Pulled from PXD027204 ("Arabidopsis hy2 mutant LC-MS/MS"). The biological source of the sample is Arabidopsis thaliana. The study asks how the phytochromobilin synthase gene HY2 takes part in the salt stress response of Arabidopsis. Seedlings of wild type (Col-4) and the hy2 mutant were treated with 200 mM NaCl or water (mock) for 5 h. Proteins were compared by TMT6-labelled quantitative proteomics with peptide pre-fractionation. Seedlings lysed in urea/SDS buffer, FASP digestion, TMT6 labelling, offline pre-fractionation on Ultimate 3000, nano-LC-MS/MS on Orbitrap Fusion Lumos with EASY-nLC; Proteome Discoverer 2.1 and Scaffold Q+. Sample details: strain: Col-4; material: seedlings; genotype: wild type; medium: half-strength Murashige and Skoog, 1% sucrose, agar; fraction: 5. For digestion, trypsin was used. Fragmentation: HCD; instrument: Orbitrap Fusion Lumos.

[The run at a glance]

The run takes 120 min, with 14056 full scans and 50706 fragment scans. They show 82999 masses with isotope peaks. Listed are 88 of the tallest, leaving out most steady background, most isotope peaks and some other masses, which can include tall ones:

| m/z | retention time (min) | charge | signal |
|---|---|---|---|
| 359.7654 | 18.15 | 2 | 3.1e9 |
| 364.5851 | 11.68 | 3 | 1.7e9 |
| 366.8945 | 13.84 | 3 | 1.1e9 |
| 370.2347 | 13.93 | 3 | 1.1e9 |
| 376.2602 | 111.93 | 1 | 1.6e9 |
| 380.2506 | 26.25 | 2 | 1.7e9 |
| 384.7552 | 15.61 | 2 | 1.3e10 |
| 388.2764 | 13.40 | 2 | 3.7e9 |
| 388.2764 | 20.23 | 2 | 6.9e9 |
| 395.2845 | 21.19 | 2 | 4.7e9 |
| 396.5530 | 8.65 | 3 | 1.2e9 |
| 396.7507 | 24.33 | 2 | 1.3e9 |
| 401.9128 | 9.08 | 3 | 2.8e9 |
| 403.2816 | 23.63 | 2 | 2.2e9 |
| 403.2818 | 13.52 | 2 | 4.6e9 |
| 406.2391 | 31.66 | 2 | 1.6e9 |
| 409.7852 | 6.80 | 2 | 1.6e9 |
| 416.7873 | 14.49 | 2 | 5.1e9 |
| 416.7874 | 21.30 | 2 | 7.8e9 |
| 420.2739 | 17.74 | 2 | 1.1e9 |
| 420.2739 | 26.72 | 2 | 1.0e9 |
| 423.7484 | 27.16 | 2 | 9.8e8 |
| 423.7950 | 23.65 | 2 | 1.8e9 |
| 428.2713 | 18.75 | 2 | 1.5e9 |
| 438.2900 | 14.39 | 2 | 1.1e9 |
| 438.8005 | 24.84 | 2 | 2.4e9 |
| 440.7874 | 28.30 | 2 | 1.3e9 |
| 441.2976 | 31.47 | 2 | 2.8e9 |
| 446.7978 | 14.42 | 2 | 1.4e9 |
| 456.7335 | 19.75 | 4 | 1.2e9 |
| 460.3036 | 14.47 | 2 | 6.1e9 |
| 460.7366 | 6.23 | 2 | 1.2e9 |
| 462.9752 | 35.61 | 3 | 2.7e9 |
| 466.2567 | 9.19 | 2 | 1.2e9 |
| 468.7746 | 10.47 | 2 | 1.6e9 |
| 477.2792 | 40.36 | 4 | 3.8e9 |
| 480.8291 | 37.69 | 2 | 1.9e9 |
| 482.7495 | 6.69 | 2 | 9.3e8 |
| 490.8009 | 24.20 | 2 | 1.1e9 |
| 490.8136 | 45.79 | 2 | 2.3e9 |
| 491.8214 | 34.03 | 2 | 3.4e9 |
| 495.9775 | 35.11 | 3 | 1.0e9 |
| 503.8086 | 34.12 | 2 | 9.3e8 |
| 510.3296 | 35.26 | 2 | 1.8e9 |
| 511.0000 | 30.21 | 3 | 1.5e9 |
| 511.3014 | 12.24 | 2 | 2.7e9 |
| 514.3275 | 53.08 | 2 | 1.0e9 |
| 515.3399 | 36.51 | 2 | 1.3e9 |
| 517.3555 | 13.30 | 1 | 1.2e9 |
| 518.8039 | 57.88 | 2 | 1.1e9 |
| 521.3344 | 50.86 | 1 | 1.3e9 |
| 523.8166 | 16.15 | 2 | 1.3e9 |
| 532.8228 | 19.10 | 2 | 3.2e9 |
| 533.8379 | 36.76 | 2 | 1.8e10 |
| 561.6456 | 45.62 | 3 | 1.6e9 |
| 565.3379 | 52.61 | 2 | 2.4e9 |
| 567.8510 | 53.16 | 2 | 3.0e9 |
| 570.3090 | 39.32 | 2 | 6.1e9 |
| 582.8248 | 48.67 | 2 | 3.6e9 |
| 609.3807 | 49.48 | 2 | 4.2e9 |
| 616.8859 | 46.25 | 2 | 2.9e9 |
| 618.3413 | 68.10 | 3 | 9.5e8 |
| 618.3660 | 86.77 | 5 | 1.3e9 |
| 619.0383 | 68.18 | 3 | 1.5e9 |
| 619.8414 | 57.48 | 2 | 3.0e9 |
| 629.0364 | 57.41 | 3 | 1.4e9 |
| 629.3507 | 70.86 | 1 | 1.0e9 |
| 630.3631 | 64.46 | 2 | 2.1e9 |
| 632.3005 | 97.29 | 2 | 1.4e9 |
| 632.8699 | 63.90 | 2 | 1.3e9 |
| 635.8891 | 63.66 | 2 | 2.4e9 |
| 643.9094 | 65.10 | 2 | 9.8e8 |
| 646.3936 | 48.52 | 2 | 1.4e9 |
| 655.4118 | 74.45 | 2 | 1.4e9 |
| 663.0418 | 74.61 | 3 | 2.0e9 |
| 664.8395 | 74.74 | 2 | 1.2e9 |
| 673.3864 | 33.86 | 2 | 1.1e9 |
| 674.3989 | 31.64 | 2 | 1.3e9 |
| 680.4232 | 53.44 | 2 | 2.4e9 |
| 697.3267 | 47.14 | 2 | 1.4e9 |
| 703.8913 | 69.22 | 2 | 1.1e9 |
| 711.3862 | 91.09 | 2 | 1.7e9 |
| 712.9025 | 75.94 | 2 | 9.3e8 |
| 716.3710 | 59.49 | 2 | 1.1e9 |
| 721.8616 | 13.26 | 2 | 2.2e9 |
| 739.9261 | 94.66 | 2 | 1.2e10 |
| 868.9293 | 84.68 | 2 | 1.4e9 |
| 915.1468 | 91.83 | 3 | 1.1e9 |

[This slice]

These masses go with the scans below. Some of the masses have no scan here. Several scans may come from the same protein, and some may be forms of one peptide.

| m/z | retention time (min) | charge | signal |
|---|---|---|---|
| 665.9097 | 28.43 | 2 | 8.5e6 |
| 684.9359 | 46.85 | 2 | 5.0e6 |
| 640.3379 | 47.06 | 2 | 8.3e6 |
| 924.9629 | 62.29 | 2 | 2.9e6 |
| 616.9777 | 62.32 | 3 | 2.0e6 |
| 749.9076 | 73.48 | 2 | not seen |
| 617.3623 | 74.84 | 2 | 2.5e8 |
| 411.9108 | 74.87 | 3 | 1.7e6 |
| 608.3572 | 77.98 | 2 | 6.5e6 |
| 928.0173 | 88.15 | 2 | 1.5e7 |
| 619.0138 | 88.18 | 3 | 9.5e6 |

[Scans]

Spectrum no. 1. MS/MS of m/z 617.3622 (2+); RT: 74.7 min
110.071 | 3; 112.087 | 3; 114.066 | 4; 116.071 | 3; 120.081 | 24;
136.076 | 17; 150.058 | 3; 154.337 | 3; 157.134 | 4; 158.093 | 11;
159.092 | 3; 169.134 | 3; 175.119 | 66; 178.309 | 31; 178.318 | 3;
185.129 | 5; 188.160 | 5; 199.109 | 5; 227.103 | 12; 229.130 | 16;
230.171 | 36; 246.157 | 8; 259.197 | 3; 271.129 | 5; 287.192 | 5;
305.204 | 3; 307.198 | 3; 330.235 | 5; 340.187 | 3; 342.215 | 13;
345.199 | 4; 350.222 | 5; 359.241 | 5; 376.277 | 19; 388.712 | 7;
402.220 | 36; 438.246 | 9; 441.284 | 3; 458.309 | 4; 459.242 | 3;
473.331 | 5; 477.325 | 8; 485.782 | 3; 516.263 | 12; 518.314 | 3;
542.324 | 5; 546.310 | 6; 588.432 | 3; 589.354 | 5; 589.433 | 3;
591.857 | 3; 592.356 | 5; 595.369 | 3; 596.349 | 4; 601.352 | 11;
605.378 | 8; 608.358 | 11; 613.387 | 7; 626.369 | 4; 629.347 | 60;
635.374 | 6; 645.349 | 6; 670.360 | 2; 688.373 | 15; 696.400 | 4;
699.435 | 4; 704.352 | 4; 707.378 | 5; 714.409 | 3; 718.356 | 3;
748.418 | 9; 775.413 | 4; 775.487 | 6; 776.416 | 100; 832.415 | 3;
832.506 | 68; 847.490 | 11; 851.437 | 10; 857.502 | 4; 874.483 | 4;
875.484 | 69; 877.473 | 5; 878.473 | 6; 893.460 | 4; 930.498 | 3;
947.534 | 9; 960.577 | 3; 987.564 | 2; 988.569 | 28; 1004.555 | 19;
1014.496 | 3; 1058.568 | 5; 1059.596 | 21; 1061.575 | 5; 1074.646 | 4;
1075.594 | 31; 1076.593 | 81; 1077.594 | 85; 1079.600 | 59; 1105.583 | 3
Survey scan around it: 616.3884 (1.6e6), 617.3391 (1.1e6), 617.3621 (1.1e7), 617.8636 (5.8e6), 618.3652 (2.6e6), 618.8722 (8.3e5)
Peptide call: (+229.16)-GDGGLFVLAR
Chance of being right: 0.99
Peak assignments: 112.087 is immonium R-NH3, 120.081 is immonium F, 157.134 is LA-CO internal, 158.093 is y1-NH3, 175.119 is y1, 185.129 is LA internal, 229.130 is y2-NH3, 230.171 is intact tag, 246.157 is y2, 259.197 is a1, 287.192 is b1, 342.215 is y3-NH3, 359.241 is y3, 402.220 is b2, 441.284 is y4-NH3, 458.309 is y4, 459.242 is b3, 516.263 is b4, 601.352 is a5, 605.378 is y5, 608.358 is precursor-H2O++, 629.347 is b5, 748.418 is a6, 775.487 is y7, 776.416 is b6, 832.506 is y8, 847.490 is a7, 875.484 is b7, 930.498 is y9-NH3, 947.534 is y9, 960.577 is a8, 988.569 is b8

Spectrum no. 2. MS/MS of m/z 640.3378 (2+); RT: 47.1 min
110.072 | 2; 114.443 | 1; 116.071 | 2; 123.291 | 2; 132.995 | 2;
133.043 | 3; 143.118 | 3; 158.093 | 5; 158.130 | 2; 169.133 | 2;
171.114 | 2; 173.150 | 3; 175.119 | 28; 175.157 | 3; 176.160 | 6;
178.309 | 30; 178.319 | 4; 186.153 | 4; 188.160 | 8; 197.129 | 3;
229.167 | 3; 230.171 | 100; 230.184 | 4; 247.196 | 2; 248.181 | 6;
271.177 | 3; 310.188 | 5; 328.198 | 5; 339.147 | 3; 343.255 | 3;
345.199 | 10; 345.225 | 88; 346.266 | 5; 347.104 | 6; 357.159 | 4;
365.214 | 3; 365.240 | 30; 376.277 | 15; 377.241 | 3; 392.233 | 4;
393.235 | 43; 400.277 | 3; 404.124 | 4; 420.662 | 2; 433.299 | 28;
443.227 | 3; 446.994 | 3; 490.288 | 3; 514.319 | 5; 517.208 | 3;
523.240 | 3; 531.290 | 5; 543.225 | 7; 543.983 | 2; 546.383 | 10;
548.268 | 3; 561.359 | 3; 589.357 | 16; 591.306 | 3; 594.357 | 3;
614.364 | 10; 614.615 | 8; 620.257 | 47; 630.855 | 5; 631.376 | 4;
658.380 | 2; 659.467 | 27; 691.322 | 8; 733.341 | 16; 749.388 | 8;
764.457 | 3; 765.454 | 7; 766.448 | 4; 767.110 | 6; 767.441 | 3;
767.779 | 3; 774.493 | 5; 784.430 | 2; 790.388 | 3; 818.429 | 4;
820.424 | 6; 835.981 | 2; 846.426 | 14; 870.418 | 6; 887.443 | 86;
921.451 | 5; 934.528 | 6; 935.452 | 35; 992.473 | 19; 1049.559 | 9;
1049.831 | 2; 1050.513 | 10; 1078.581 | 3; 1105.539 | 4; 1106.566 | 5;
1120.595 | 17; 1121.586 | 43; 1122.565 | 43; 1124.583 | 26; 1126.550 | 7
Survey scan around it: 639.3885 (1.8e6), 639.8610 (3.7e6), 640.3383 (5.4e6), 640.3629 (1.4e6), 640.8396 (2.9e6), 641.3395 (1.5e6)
Peptide call: (+229.16)-YPVC(+57.02)ADGLR
Chance of being right: 0.99
Peak assignments: 133.043 is immonium C(cam), 158.093 is y1-NH3, 175.119 is y1, 230.171 is intact tag, 271.177 is y2-NH3, 328.198 is y3-NH3, 345.225 is y3, 347.104 is C(+57.02)AD internal, 357.159 is PVC(+57.02) internal, 365.240 is a1, 393.235 is b1, 404.124 is C(+57.02)ADG internal, 443.227 is y4-NH3, 490.288 is b2, 531.290 is y5, 543.225 is PVC(+57.02)AD internal, 561.359 is a3, 589.357 is b3, 691.322 is y6, 749.388 is b4, 790.388 is y7, 820.424 is b5, 870.418 is y8-NH3, 887.443 is y8, 935.452 is b6, 992.473 is b7
Likely co-fragmented peptide: (+229.16)-DC(+57.02)DLIGK(+229.16) (2+), giving 376.277 is y1, 433.299 is y2, 546.383 is y3, 620.257 is b3, 659.467 is y4, 733.341 is b4, 774.493 is y5, 846.426 is b5, 934.528 is y6

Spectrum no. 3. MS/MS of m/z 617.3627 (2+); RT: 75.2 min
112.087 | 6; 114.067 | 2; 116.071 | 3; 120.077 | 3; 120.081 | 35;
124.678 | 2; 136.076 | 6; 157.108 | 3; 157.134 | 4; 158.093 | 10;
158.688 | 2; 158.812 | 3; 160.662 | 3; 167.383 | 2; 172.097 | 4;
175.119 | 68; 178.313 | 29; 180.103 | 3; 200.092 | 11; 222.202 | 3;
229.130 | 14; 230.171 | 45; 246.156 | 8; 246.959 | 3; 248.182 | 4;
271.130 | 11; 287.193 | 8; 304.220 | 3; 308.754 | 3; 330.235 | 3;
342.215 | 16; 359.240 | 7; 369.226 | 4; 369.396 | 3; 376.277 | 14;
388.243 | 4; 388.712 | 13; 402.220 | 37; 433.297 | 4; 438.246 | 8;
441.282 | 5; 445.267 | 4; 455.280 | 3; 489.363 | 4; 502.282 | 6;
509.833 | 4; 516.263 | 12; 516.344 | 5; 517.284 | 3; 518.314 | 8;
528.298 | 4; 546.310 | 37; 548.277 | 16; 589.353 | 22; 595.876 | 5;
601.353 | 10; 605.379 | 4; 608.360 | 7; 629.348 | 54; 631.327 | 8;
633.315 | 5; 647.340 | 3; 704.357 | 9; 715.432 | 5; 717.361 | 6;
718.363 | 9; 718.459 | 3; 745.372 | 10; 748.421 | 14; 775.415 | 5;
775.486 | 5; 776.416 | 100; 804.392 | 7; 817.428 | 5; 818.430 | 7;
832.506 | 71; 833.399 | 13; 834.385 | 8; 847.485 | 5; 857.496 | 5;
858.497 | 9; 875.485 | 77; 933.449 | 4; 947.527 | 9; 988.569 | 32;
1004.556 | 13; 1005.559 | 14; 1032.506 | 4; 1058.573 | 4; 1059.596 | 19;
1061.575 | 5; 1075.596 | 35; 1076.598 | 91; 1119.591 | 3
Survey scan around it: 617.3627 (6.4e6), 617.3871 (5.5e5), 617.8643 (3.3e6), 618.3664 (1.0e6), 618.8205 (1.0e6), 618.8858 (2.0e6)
Same precursor as scan 1. Shared peaks include scan 1's b8, y1, y2, y3, y5, y7, y8 and y9.
Peptide call: (+229.16)-GDGGLFVLAR
Chance of being right: 0.99
Peak assignments: 112.087 is immonium R-NH3, 120.081 is immonium F, 157.108 is y1-H2O, 158.093 is y1-NH3, 175.119 is y1, 229.130 is y2-NH3, 230.171 is intact tag, 246.156 is y2, 287.193 is b1, 342.215 is y3-NH3, 359.240 is y3, 388.243 is y7++, 402.220 is b2, 441.282 is y4-NH3, 516.263 is b4, 601.353 is a5, 605.379 is y5, 608.360 is precursor-H2O++, 629.348 is b5, 718.459 is y6, 748.421 is a6, 775.486 is y7, 776.416 is b6, 832.506 is y8, 847.485 is a7, 875.485 is b7, 947.527 is y9, 988.569 is b8

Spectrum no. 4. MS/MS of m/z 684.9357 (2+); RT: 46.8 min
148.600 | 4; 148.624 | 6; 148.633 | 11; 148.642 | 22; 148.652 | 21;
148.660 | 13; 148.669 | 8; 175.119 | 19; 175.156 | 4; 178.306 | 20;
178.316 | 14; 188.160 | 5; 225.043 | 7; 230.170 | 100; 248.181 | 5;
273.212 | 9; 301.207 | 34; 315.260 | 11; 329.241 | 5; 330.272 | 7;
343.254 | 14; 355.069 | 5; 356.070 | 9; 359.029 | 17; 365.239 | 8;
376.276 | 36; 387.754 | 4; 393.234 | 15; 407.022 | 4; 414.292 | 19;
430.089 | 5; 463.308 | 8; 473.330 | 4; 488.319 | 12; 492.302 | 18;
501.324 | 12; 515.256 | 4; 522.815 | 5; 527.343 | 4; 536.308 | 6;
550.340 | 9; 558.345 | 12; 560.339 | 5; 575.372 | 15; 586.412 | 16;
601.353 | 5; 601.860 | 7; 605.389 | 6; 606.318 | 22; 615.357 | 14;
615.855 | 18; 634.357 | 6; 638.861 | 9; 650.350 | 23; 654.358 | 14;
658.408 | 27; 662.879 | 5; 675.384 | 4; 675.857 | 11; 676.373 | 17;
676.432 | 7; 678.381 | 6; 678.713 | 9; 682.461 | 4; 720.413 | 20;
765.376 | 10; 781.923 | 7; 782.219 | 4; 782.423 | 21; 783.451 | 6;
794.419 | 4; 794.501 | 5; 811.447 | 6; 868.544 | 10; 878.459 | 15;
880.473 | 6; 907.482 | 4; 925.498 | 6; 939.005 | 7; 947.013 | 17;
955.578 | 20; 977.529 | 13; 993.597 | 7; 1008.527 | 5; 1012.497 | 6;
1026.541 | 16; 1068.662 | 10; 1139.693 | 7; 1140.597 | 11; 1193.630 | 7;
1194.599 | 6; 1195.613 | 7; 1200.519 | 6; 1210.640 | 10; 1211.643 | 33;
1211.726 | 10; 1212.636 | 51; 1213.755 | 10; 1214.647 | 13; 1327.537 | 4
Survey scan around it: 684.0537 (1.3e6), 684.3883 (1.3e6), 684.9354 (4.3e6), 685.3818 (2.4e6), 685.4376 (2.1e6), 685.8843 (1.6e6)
Peptide call: (+229.16)-ALSGQPPLK(+229.16)
Chance of being right: 0.99
Peak assignments: 230.170 is intact tag, 273.212 is a1, 301.207 is b1, 376.276 is y1, 414.292 is b2, 473.330 is a3, 501.324 is b3, 558.345 is b4, 586.412 is y3, 783.451 is b6, 794.501 is y5-NH3, 868.544 is y6, 955.578 is y7, 993.597 is b8, 1068.662 is y8
Likely co-fragmented peptide: (+229.16)-YVLDNC(+57.02)K(+229.16) (2+), giving 492.302 is b2, 536.308 is y2, 605.389 is b3, 650.350 is y3, 720.413 is b4, 765.376 is y4, 878.459 is y5, 977.529 is y6

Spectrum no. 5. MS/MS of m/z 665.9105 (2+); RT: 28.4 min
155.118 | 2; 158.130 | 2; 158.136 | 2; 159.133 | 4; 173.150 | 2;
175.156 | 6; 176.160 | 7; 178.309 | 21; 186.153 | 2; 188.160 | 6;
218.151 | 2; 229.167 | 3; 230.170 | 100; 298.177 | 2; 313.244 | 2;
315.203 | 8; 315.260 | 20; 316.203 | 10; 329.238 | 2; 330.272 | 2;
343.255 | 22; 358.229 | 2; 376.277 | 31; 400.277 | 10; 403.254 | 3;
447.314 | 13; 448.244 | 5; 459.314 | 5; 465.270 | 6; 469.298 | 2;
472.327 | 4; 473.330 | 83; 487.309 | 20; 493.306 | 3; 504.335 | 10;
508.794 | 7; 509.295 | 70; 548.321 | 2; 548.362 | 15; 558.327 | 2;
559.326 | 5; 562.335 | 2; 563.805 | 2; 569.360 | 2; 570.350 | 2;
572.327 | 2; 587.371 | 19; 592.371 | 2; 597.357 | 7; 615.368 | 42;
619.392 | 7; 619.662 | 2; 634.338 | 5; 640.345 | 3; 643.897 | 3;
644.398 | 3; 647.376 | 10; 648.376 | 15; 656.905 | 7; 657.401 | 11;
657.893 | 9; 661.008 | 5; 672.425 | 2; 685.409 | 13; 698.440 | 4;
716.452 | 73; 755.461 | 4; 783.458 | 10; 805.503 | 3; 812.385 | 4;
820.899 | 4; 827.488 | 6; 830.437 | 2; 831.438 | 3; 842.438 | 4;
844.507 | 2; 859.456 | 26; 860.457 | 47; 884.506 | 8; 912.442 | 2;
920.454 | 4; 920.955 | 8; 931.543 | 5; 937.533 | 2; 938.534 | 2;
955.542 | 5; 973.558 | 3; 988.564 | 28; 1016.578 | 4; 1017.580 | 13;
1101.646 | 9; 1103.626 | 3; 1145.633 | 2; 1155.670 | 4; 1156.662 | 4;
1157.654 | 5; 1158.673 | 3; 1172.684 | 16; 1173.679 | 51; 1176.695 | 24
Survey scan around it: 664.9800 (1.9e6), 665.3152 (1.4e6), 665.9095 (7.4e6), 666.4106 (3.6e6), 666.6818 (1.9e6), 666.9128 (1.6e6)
Peptide call: (+229.16)-IGSQPATAK(+229.16)
Chance of being right: 0.99
Peak assignments: 230.170 is intact tag, 315.260 is a1, 343.255 is b1, 376.277 is y1, 400.277 is b2, 447.314 is y2, 459.314 is a3, 469.298 is b3-H2O, 487.309 is b3, 548.362 is y3, 587.371 is a4, 597.357 is b4-H2O, 615.368 is b4, 656.905 is precursor-H2O++, 657.401 is precursor-NH3++, 698.440 is y5-H2O, 716.452 is y5, 755.461 is a6, 783.458 is b6, 827.488 is y6-NH3, 844.507 is y6, 884.506 is b7, 931.543 is y7, 937.533 is b8-H2O, 938.534 is b8-H2O 13C, 955.542 is b8, 988.564 is y8

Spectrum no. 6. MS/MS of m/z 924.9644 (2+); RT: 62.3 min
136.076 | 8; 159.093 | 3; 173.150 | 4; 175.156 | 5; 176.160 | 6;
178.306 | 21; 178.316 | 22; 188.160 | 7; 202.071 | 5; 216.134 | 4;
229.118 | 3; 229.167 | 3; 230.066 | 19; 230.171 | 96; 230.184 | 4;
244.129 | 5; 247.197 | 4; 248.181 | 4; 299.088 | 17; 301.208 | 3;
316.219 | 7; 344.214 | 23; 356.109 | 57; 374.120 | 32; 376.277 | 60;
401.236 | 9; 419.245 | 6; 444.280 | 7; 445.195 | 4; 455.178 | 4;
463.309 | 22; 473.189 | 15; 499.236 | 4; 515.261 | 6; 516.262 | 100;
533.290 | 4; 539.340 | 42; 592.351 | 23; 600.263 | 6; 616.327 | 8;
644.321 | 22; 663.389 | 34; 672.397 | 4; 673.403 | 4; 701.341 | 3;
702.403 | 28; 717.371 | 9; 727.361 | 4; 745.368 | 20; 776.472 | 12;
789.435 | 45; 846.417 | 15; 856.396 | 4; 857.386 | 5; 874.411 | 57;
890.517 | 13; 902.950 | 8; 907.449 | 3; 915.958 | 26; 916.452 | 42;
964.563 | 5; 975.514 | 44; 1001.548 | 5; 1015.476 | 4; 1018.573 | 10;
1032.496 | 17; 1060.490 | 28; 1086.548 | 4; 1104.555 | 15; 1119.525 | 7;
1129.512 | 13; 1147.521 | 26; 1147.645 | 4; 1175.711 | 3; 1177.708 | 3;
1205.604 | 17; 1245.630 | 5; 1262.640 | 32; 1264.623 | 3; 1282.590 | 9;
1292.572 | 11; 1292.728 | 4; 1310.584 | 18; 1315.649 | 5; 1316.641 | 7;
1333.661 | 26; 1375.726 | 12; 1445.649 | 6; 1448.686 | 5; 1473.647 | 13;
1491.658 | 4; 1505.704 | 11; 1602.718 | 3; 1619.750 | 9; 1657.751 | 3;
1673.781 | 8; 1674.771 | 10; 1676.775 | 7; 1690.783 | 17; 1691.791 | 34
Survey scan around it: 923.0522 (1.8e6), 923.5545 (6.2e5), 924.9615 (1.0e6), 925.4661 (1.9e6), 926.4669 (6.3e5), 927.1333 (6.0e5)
Peptide call: (+229.16)-NGDQTEWSYYK(+229.16)
Chance of being right: 0.99
Peak assignments: 136.076 is immonium Y, 159.093 is immonium W, 230.171 is intact tag, 316.219 is a1, 344.214 is b1, 376.277 is y1, 401.236 is b2, 499.236 is b3-NH3, 516.262 is b3, 539.340 is y2, 616.327 is a4, 644.321 is b4, 702.403 is y3, 717.371 is a5, 727.361 is b5-H2O, 745.368 is b5, 789.435 is y4, 846.417 is a6, 856.396 is b6-H2O, 857.386 is b6-NH3, 874.411 is b6, 915.958 is precursor-H2O++, 916.452 is precursor-NH3++, 975.514 is y5, 1032.496 is a7, 1060.490 is b7, 1086.548 is y6-H2O, 1104.555 is y6, 1119.525 is a8, 1129.512 is b8-H2O, 1147.521 is b8, 1205.604 is y7, 1282.590 is a9, 1292.572 is b9-H2O, 1310.584 is b9, 1315.649 is y8-H2O, 1316.641 is y8-NH3, 1333.661 is y8, 1445.649 is a10, 1448.686 is y9, 1473.647 is b10, 1505.704 is y10

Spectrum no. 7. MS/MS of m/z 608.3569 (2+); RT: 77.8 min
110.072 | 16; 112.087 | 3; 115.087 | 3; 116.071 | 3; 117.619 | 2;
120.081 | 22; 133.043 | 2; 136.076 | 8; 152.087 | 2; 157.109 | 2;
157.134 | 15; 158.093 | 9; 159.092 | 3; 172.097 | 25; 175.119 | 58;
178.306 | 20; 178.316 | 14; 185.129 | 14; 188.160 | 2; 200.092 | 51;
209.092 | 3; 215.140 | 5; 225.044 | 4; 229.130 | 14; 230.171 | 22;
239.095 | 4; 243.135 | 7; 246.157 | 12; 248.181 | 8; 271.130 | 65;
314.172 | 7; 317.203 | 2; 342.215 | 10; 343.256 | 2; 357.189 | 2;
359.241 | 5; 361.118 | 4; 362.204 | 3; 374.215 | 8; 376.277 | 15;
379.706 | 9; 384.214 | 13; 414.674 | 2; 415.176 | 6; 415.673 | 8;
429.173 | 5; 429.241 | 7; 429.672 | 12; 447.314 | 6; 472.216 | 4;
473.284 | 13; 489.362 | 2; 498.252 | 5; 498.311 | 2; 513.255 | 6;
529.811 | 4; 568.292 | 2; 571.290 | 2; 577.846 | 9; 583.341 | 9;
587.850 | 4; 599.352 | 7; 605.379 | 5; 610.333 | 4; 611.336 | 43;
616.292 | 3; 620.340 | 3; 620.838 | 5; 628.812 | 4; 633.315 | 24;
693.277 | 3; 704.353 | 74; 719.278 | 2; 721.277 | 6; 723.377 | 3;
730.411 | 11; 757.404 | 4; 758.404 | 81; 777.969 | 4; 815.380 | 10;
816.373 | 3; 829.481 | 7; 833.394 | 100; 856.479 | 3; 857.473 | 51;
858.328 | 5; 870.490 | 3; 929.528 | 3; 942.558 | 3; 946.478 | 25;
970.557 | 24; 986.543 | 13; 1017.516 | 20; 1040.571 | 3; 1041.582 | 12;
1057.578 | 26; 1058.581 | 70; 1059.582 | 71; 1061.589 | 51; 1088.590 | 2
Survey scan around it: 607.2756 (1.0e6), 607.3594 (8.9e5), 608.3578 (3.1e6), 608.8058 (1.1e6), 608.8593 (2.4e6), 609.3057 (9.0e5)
Relative to scan 1, this peptide measures about 18.01 Da lighter. Recurring here: scan 1's y1, y2, y3 and y5. Moved by the same mass: scan 1's b4 to 498.252, b5 to 611.336, b6 to 758.404, b7 to 857.473, b8 to 970.557.
Peptide call: (+229.16)-GD(-18.01)GGLFVLAR
Chance of being right: 0.90
Peak assignments: 112.087 is immonium R-NH3, 120.081 is immonium F, 157.109 is y1-H2O, 158.093 is y1-NH3, 175.119 is y1, 229.130 is y2-NH3, 230.171 is intact tag, 246.157 is y2, 342.215 is y3-NH3, 359.241 is y3, 498.252 is b4, 583.341 is a5, 599.352 is precursor-H2O++, 605.379 is y5, 611.336 is b5, 730.411 is a6, 758.404 is b6, 829.481 is a7, 857.473 is b7, 929.528 is y9, 942.558 is a8, 970.557 is b8

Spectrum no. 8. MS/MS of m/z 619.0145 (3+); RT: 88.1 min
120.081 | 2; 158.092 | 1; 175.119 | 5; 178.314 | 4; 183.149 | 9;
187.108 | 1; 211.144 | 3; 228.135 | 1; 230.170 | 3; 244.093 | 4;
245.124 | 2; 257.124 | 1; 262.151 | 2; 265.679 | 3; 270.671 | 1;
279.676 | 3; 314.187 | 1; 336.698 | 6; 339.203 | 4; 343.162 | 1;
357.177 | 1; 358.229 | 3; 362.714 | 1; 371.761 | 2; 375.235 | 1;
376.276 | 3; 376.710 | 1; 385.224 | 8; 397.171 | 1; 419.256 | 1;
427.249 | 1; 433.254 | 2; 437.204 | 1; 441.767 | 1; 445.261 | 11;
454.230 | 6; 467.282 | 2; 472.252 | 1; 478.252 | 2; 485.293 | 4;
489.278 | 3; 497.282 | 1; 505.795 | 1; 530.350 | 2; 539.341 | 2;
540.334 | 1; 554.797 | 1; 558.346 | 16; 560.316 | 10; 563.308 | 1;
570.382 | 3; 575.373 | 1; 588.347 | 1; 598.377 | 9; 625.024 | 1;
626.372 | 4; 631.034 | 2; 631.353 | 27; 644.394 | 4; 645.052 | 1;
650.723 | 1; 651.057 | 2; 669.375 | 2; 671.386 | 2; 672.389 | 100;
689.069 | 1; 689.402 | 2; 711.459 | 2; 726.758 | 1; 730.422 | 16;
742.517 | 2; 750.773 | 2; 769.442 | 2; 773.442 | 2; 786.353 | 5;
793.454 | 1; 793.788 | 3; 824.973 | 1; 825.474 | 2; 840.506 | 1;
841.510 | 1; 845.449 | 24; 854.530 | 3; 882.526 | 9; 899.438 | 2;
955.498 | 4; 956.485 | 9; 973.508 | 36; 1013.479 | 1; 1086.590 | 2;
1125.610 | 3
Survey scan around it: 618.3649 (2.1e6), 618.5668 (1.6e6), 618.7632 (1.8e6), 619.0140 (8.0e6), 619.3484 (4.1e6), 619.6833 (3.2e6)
Peptide call: (+229.16)-QSLNPLQDVAANISR
Chance of being right: 0.99
Peak assignments: 158.092 is y1-NH3, 175.119 is y1, 183.149 is PL-CO internal, 211.144 is PL internal, 228.135 is LN internal, 230.170 is intact tag, 244.093 is QD internal, 245.124 is y2-NH3, 257.124 is AAN internal, 262.151 is y2, 339.203 is PLQ internal, 343.162 is QDV internal, 357.177 is LQD internal, 358.229 is b1, 375.235 is y3, 427.249 is b2-H2O, 445.261 is b2, 454.230 is PLQD internal, 472.252 is y4-NH3, 478.252 is y9-H2O++, 489.278 is y4, 530.350 is a3, 540.334 is b3-H2O, 558.346 is b3, 560.316 is y5, 631.353 is y6, 644.394 is a4, 672.389 is b4, 730.422 is y7, 769.442 is b5, 845.449 is y8, 854.530 is a6, 882.526 is b6, 955.498 is y9-H2O, 956.485 is y9-NH3, 973.508 is y9, 1086.590 is y10, 1125.610 is b8
Likely co-fragmented peptide: (+229.16)-YDYDLNAFSYK(+229.16) (3+), giving 376.276 is y1, 539.341 is y2, 626.372 is y3, 773.442 is y4, 786.353 is b4, 899.438 is b5, 1013.479 is b6

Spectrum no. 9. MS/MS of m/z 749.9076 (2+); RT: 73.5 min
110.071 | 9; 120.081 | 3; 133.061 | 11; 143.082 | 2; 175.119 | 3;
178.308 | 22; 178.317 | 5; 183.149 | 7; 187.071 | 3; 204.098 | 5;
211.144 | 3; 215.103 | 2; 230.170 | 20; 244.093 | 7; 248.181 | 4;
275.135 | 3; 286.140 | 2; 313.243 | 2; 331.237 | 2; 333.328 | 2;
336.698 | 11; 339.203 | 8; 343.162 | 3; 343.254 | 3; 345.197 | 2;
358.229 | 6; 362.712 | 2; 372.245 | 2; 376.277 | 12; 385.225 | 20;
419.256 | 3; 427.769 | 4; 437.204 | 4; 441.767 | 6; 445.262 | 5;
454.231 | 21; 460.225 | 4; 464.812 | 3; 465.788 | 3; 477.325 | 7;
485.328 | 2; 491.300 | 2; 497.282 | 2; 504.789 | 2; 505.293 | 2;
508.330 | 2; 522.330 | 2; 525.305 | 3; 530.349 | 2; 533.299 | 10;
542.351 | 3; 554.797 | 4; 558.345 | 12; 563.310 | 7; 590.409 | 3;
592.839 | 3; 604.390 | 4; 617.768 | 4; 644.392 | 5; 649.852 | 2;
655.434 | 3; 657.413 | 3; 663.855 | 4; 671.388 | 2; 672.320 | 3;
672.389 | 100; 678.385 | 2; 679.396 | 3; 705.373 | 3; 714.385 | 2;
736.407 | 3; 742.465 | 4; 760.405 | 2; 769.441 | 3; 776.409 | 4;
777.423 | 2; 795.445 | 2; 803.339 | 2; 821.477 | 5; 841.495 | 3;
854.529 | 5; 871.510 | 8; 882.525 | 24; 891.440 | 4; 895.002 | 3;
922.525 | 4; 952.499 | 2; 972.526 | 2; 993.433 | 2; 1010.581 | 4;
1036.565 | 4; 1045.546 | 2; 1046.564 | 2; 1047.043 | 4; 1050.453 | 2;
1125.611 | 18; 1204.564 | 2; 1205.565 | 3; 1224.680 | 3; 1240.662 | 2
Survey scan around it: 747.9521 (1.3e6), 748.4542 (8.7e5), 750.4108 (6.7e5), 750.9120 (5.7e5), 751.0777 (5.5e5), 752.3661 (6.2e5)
Compared with scan 8, the neutral mass is about 356.22 Da lighter. Shared peaks include that scan's b1, b2, b3, b4, b5, b6 and b8. Shifted by that mass: scan 8's y4 to 133.061 (y1 here), y5 to 204.098 (y2 here), y6 to 275.135 (y3 here).
Peptide call: (+229.16)-QSLNPLQDVAAN
Chance of being right: 0.99
Peak assignments: 133.061 is y1, 187.071 is y2-NH3, 204.098 is y2, 230.170 is intact tag, 275.135 is y3, 286.140 is DVA internal, 339.203 is PLQ internal, 343.162 is QDV internal, 358.229 is b1, 445.262 is b2, 454.231 is PLQD internal, 530.349 is a3, 558.345 is b3, 644.392 is a4, 672.389 is b4, 769.441 is b5, 854.529 is a6, 882.525 is b6, 1010.581 is b7, 1125.611 is b8, 1224.680 is b9

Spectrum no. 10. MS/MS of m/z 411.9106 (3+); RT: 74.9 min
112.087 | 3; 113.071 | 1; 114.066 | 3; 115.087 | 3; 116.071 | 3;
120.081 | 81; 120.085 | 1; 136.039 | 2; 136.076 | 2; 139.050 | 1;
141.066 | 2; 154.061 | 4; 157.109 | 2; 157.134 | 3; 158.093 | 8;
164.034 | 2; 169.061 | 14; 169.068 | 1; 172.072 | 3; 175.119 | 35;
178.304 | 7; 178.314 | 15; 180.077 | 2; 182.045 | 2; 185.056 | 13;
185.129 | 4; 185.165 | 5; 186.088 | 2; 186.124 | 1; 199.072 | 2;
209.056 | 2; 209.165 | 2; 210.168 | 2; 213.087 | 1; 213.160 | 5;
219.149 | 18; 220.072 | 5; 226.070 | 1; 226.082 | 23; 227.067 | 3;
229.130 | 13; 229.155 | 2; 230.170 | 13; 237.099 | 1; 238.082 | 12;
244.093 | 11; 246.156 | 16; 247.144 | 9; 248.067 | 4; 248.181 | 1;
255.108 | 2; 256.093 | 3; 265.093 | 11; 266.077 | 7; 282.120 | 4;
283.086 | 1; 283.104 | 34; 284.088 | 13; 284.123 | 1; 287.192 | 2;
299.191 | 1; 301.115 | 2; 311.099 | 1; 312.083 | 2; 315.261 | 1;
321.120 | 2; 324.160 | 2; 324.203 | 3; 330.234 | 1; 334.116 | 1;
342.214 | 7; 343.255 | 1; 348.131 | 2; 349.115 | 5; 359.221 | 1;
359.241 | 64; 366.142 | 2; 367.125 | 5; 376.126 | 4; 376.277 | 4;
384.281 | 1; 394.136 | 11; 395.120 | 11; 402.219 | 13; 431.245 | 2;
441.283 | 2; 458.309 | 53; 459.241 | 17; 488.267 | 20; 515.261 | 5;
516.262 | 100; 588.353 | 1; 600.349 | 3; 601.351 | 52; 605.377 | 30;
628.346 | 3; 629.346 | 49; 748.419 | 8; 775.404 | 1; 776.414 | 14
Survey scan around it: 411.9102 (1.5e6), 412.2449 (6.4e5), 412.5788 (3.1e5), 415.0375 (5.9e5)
Same neutral mass as scan 1, at another charge and at about the same time. Shared peaks include that scan's b4, b5, b6, y1, y2, y3, y4 and y5.
Peptide call: (+229.16)-GDGGLFVLAR
Chance of being right: 0.99
Peak assignments: 112.087 is immonium R-NH3, 120.081 is immonium F, 157.109 is y1-H2O, 157.134 is LA-CO internal, 158.093 is y1-NH3, 175.119 is y1, 185.129 is LA internal, 185.165 is VL-CO internal, 213.160 is VL internal, 219.149 is FV-CO internal, 229.130 is y2-NH3, 230.170 is intact tag, 246.156 is y2, 247.144 is FV internal, 287.192 is b1, 342.214 is y3-NH3, 359.241 is y3, 402.219 is b2, 431.245 is a3, 441.283 is y4-NH3, 458.309 is y4, 459.241 is b3, 488.267 is a4, 516.262 is b4, 588.353 is y5-NH3, 601.351 is a5, 605.377 is y5, 629.346 is b5, 748.419 is a6, 776.414 is b6

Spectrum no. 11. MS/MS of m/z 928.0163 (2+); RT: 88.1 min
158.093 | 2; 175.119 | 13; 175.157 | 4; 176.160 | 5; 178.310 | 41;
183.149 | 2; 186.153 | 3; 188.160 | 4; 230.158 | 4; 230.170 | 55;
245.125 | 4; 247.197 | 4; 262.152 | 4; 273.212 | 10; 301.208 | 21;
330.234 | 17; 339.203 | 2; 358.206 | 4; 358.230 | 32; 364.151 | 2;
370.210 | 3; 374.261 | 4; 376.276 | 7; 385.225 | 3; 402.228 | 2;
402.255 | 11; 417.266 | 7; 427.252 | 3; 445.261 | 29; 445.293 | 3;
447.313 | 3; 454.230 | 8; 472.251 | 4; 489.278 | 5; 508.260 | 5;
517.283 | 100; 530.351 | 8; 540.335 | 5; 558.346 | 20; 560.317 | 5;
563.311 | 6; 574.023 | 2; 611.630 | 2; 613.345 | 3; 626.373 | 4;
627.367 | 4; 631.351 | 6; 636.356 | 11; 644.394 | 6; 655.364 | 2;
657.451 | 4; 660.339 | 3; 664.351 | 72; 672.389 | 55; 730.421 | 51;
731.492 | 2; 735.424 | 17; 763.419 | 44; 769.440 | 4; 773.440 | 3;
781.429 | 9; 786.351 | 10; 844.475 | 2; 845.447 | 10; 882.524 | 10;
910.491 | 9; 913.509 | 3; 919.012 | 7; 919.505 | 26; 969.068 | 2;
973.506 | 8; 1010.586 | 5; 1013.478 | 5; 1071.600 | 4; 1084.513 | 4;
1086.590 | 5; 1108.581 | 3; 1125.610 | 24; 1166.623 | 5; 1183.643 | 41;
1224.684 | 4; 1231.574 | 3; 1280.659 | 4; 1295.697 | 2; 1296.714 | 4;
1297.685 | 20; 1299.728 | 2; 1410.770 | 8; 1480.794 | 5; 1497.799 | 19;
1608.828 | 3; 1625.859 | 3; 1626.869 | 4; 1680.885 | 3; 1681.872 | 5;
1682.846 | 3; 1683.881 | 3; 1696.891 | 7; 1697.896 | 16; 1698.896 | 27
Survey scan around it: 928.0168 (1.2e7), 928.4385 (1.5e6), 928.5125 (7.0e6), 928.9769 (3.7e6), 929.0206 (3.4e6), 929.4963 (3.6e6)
Same neutral mass as scan 8, in a different charge state and at about the same time. The peaks in common include scan 8's y2, y4, y5, y6, y7, y8, y9 and y10.
Peptide call: (+229.16)-QSLNPLQDVAANISR
Chance of being right: 0.99
Peak assignments: 158.093 is y1-NH3, 175.119 is y1, 230.170 is intact tag, 245.125 is y2-NH3, 262.152 is y2, 330.234 is a1, 339.203 is PLQ internal, 358.206 is y3-NH3, 358.230 is b1, 370.210 is AANI internal, 417.266 is a2, 427.252 is b2-H2O, 445.261 is b2, 454.230 is PLQD internal, 472.251 is y4-NH3, 489.278 is y4, 530.351 is a3, 540.335 is b3-H2O, 558.346 is b3, 560.317 is y5, 613.345 is y6-H2O, 631.351 is y6, 644.394 is a4, 655.364 is b4-NH3, 672.389 is b4, 730.421 is y7, 769.440 is b5, 845.447 is y8, 882.524 is b6, 919.012 is precursor-H2O++, 919.505 is precursor-NH3++, 973.506 is y9, 1010.586 is b7, 1086.590 is y10, 1108.581 is b8-NH3, 1125.610 is b8, 1166.623 is y11-NH3, 1183.643 is y11, 1224.684 is b9, 1280.659 is y12-NH3, 1297.685 is y12, 1410.770 is y13, 1480.794 is b12, 1497.799 is y14
Likely co-fragmented peptide: (+229.16)-YDYDLNAFSYK(+229.16) (2+), giving 376.276 is y1, 508.260 is b2, 626.373 is y3, 773.440 is y4, 786.351 is b4, 844.475 is y5, 1013.478 is b6, 1071.600 is y7, 1084.513 is b7

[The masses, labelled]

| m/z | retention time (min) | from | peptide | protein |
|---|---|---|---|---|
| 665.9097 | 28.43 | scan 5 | (+229.16)-IGSQPATAK(+229.16) | BGLU25 |
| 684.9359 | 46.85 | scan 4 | (+229.16)-ALSGQPPLK(+229.16) | PAP3 |
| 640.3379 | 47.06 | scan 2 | (+229.16)-YPVC(+57.02)ADGLR | BGLU25 |
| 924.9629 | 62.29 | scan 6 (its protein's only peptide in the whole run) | (+229.16)-NGDQTEWSYYK(+229.16) | GEM (rests on one peptide) |
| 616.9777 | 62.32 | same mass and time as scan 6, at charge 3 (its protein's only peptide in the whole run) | (+229.16)-NGDQTEWSYYK(+229.16) | GEM (rests on one peptide) |
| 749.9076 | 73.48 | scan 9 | (+229.16)-QSLNPLQDVAAN | PAP3 |
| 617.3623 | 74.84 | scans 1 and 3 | (+229.16)-GDGGLFVLAR | PAP3 |
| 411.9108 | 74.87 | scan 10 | (+229.16)-GDGGLFVLAR | PAP3 |
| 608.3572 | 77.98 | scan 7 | (+229.16)-GD(-18.01)GGLFVLAR | PAP3 |
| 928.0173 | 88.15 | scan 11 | (+229.16)-QSLNPLQDVAANISR | PAP3 |
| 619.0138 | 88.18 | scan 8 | (+229.16)-QSLNPLQDVAANISR | PAP3 |

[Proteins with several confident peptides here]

- Scans 1, 3, 4, 7, 8, 9, 10 and 11: 4 peptides of Probable plastid-lipid-associated protein 3, chloroplastic (PAP3, O82291). These scans cover residues 310-333 and 359-368 of its 376 residues.
- Scans 2 and 5: 2 peptides of Probable inactive beta-glucosidase 25 (BGLU25, O82772). These scans cover residues 384-401 of its 531 residues.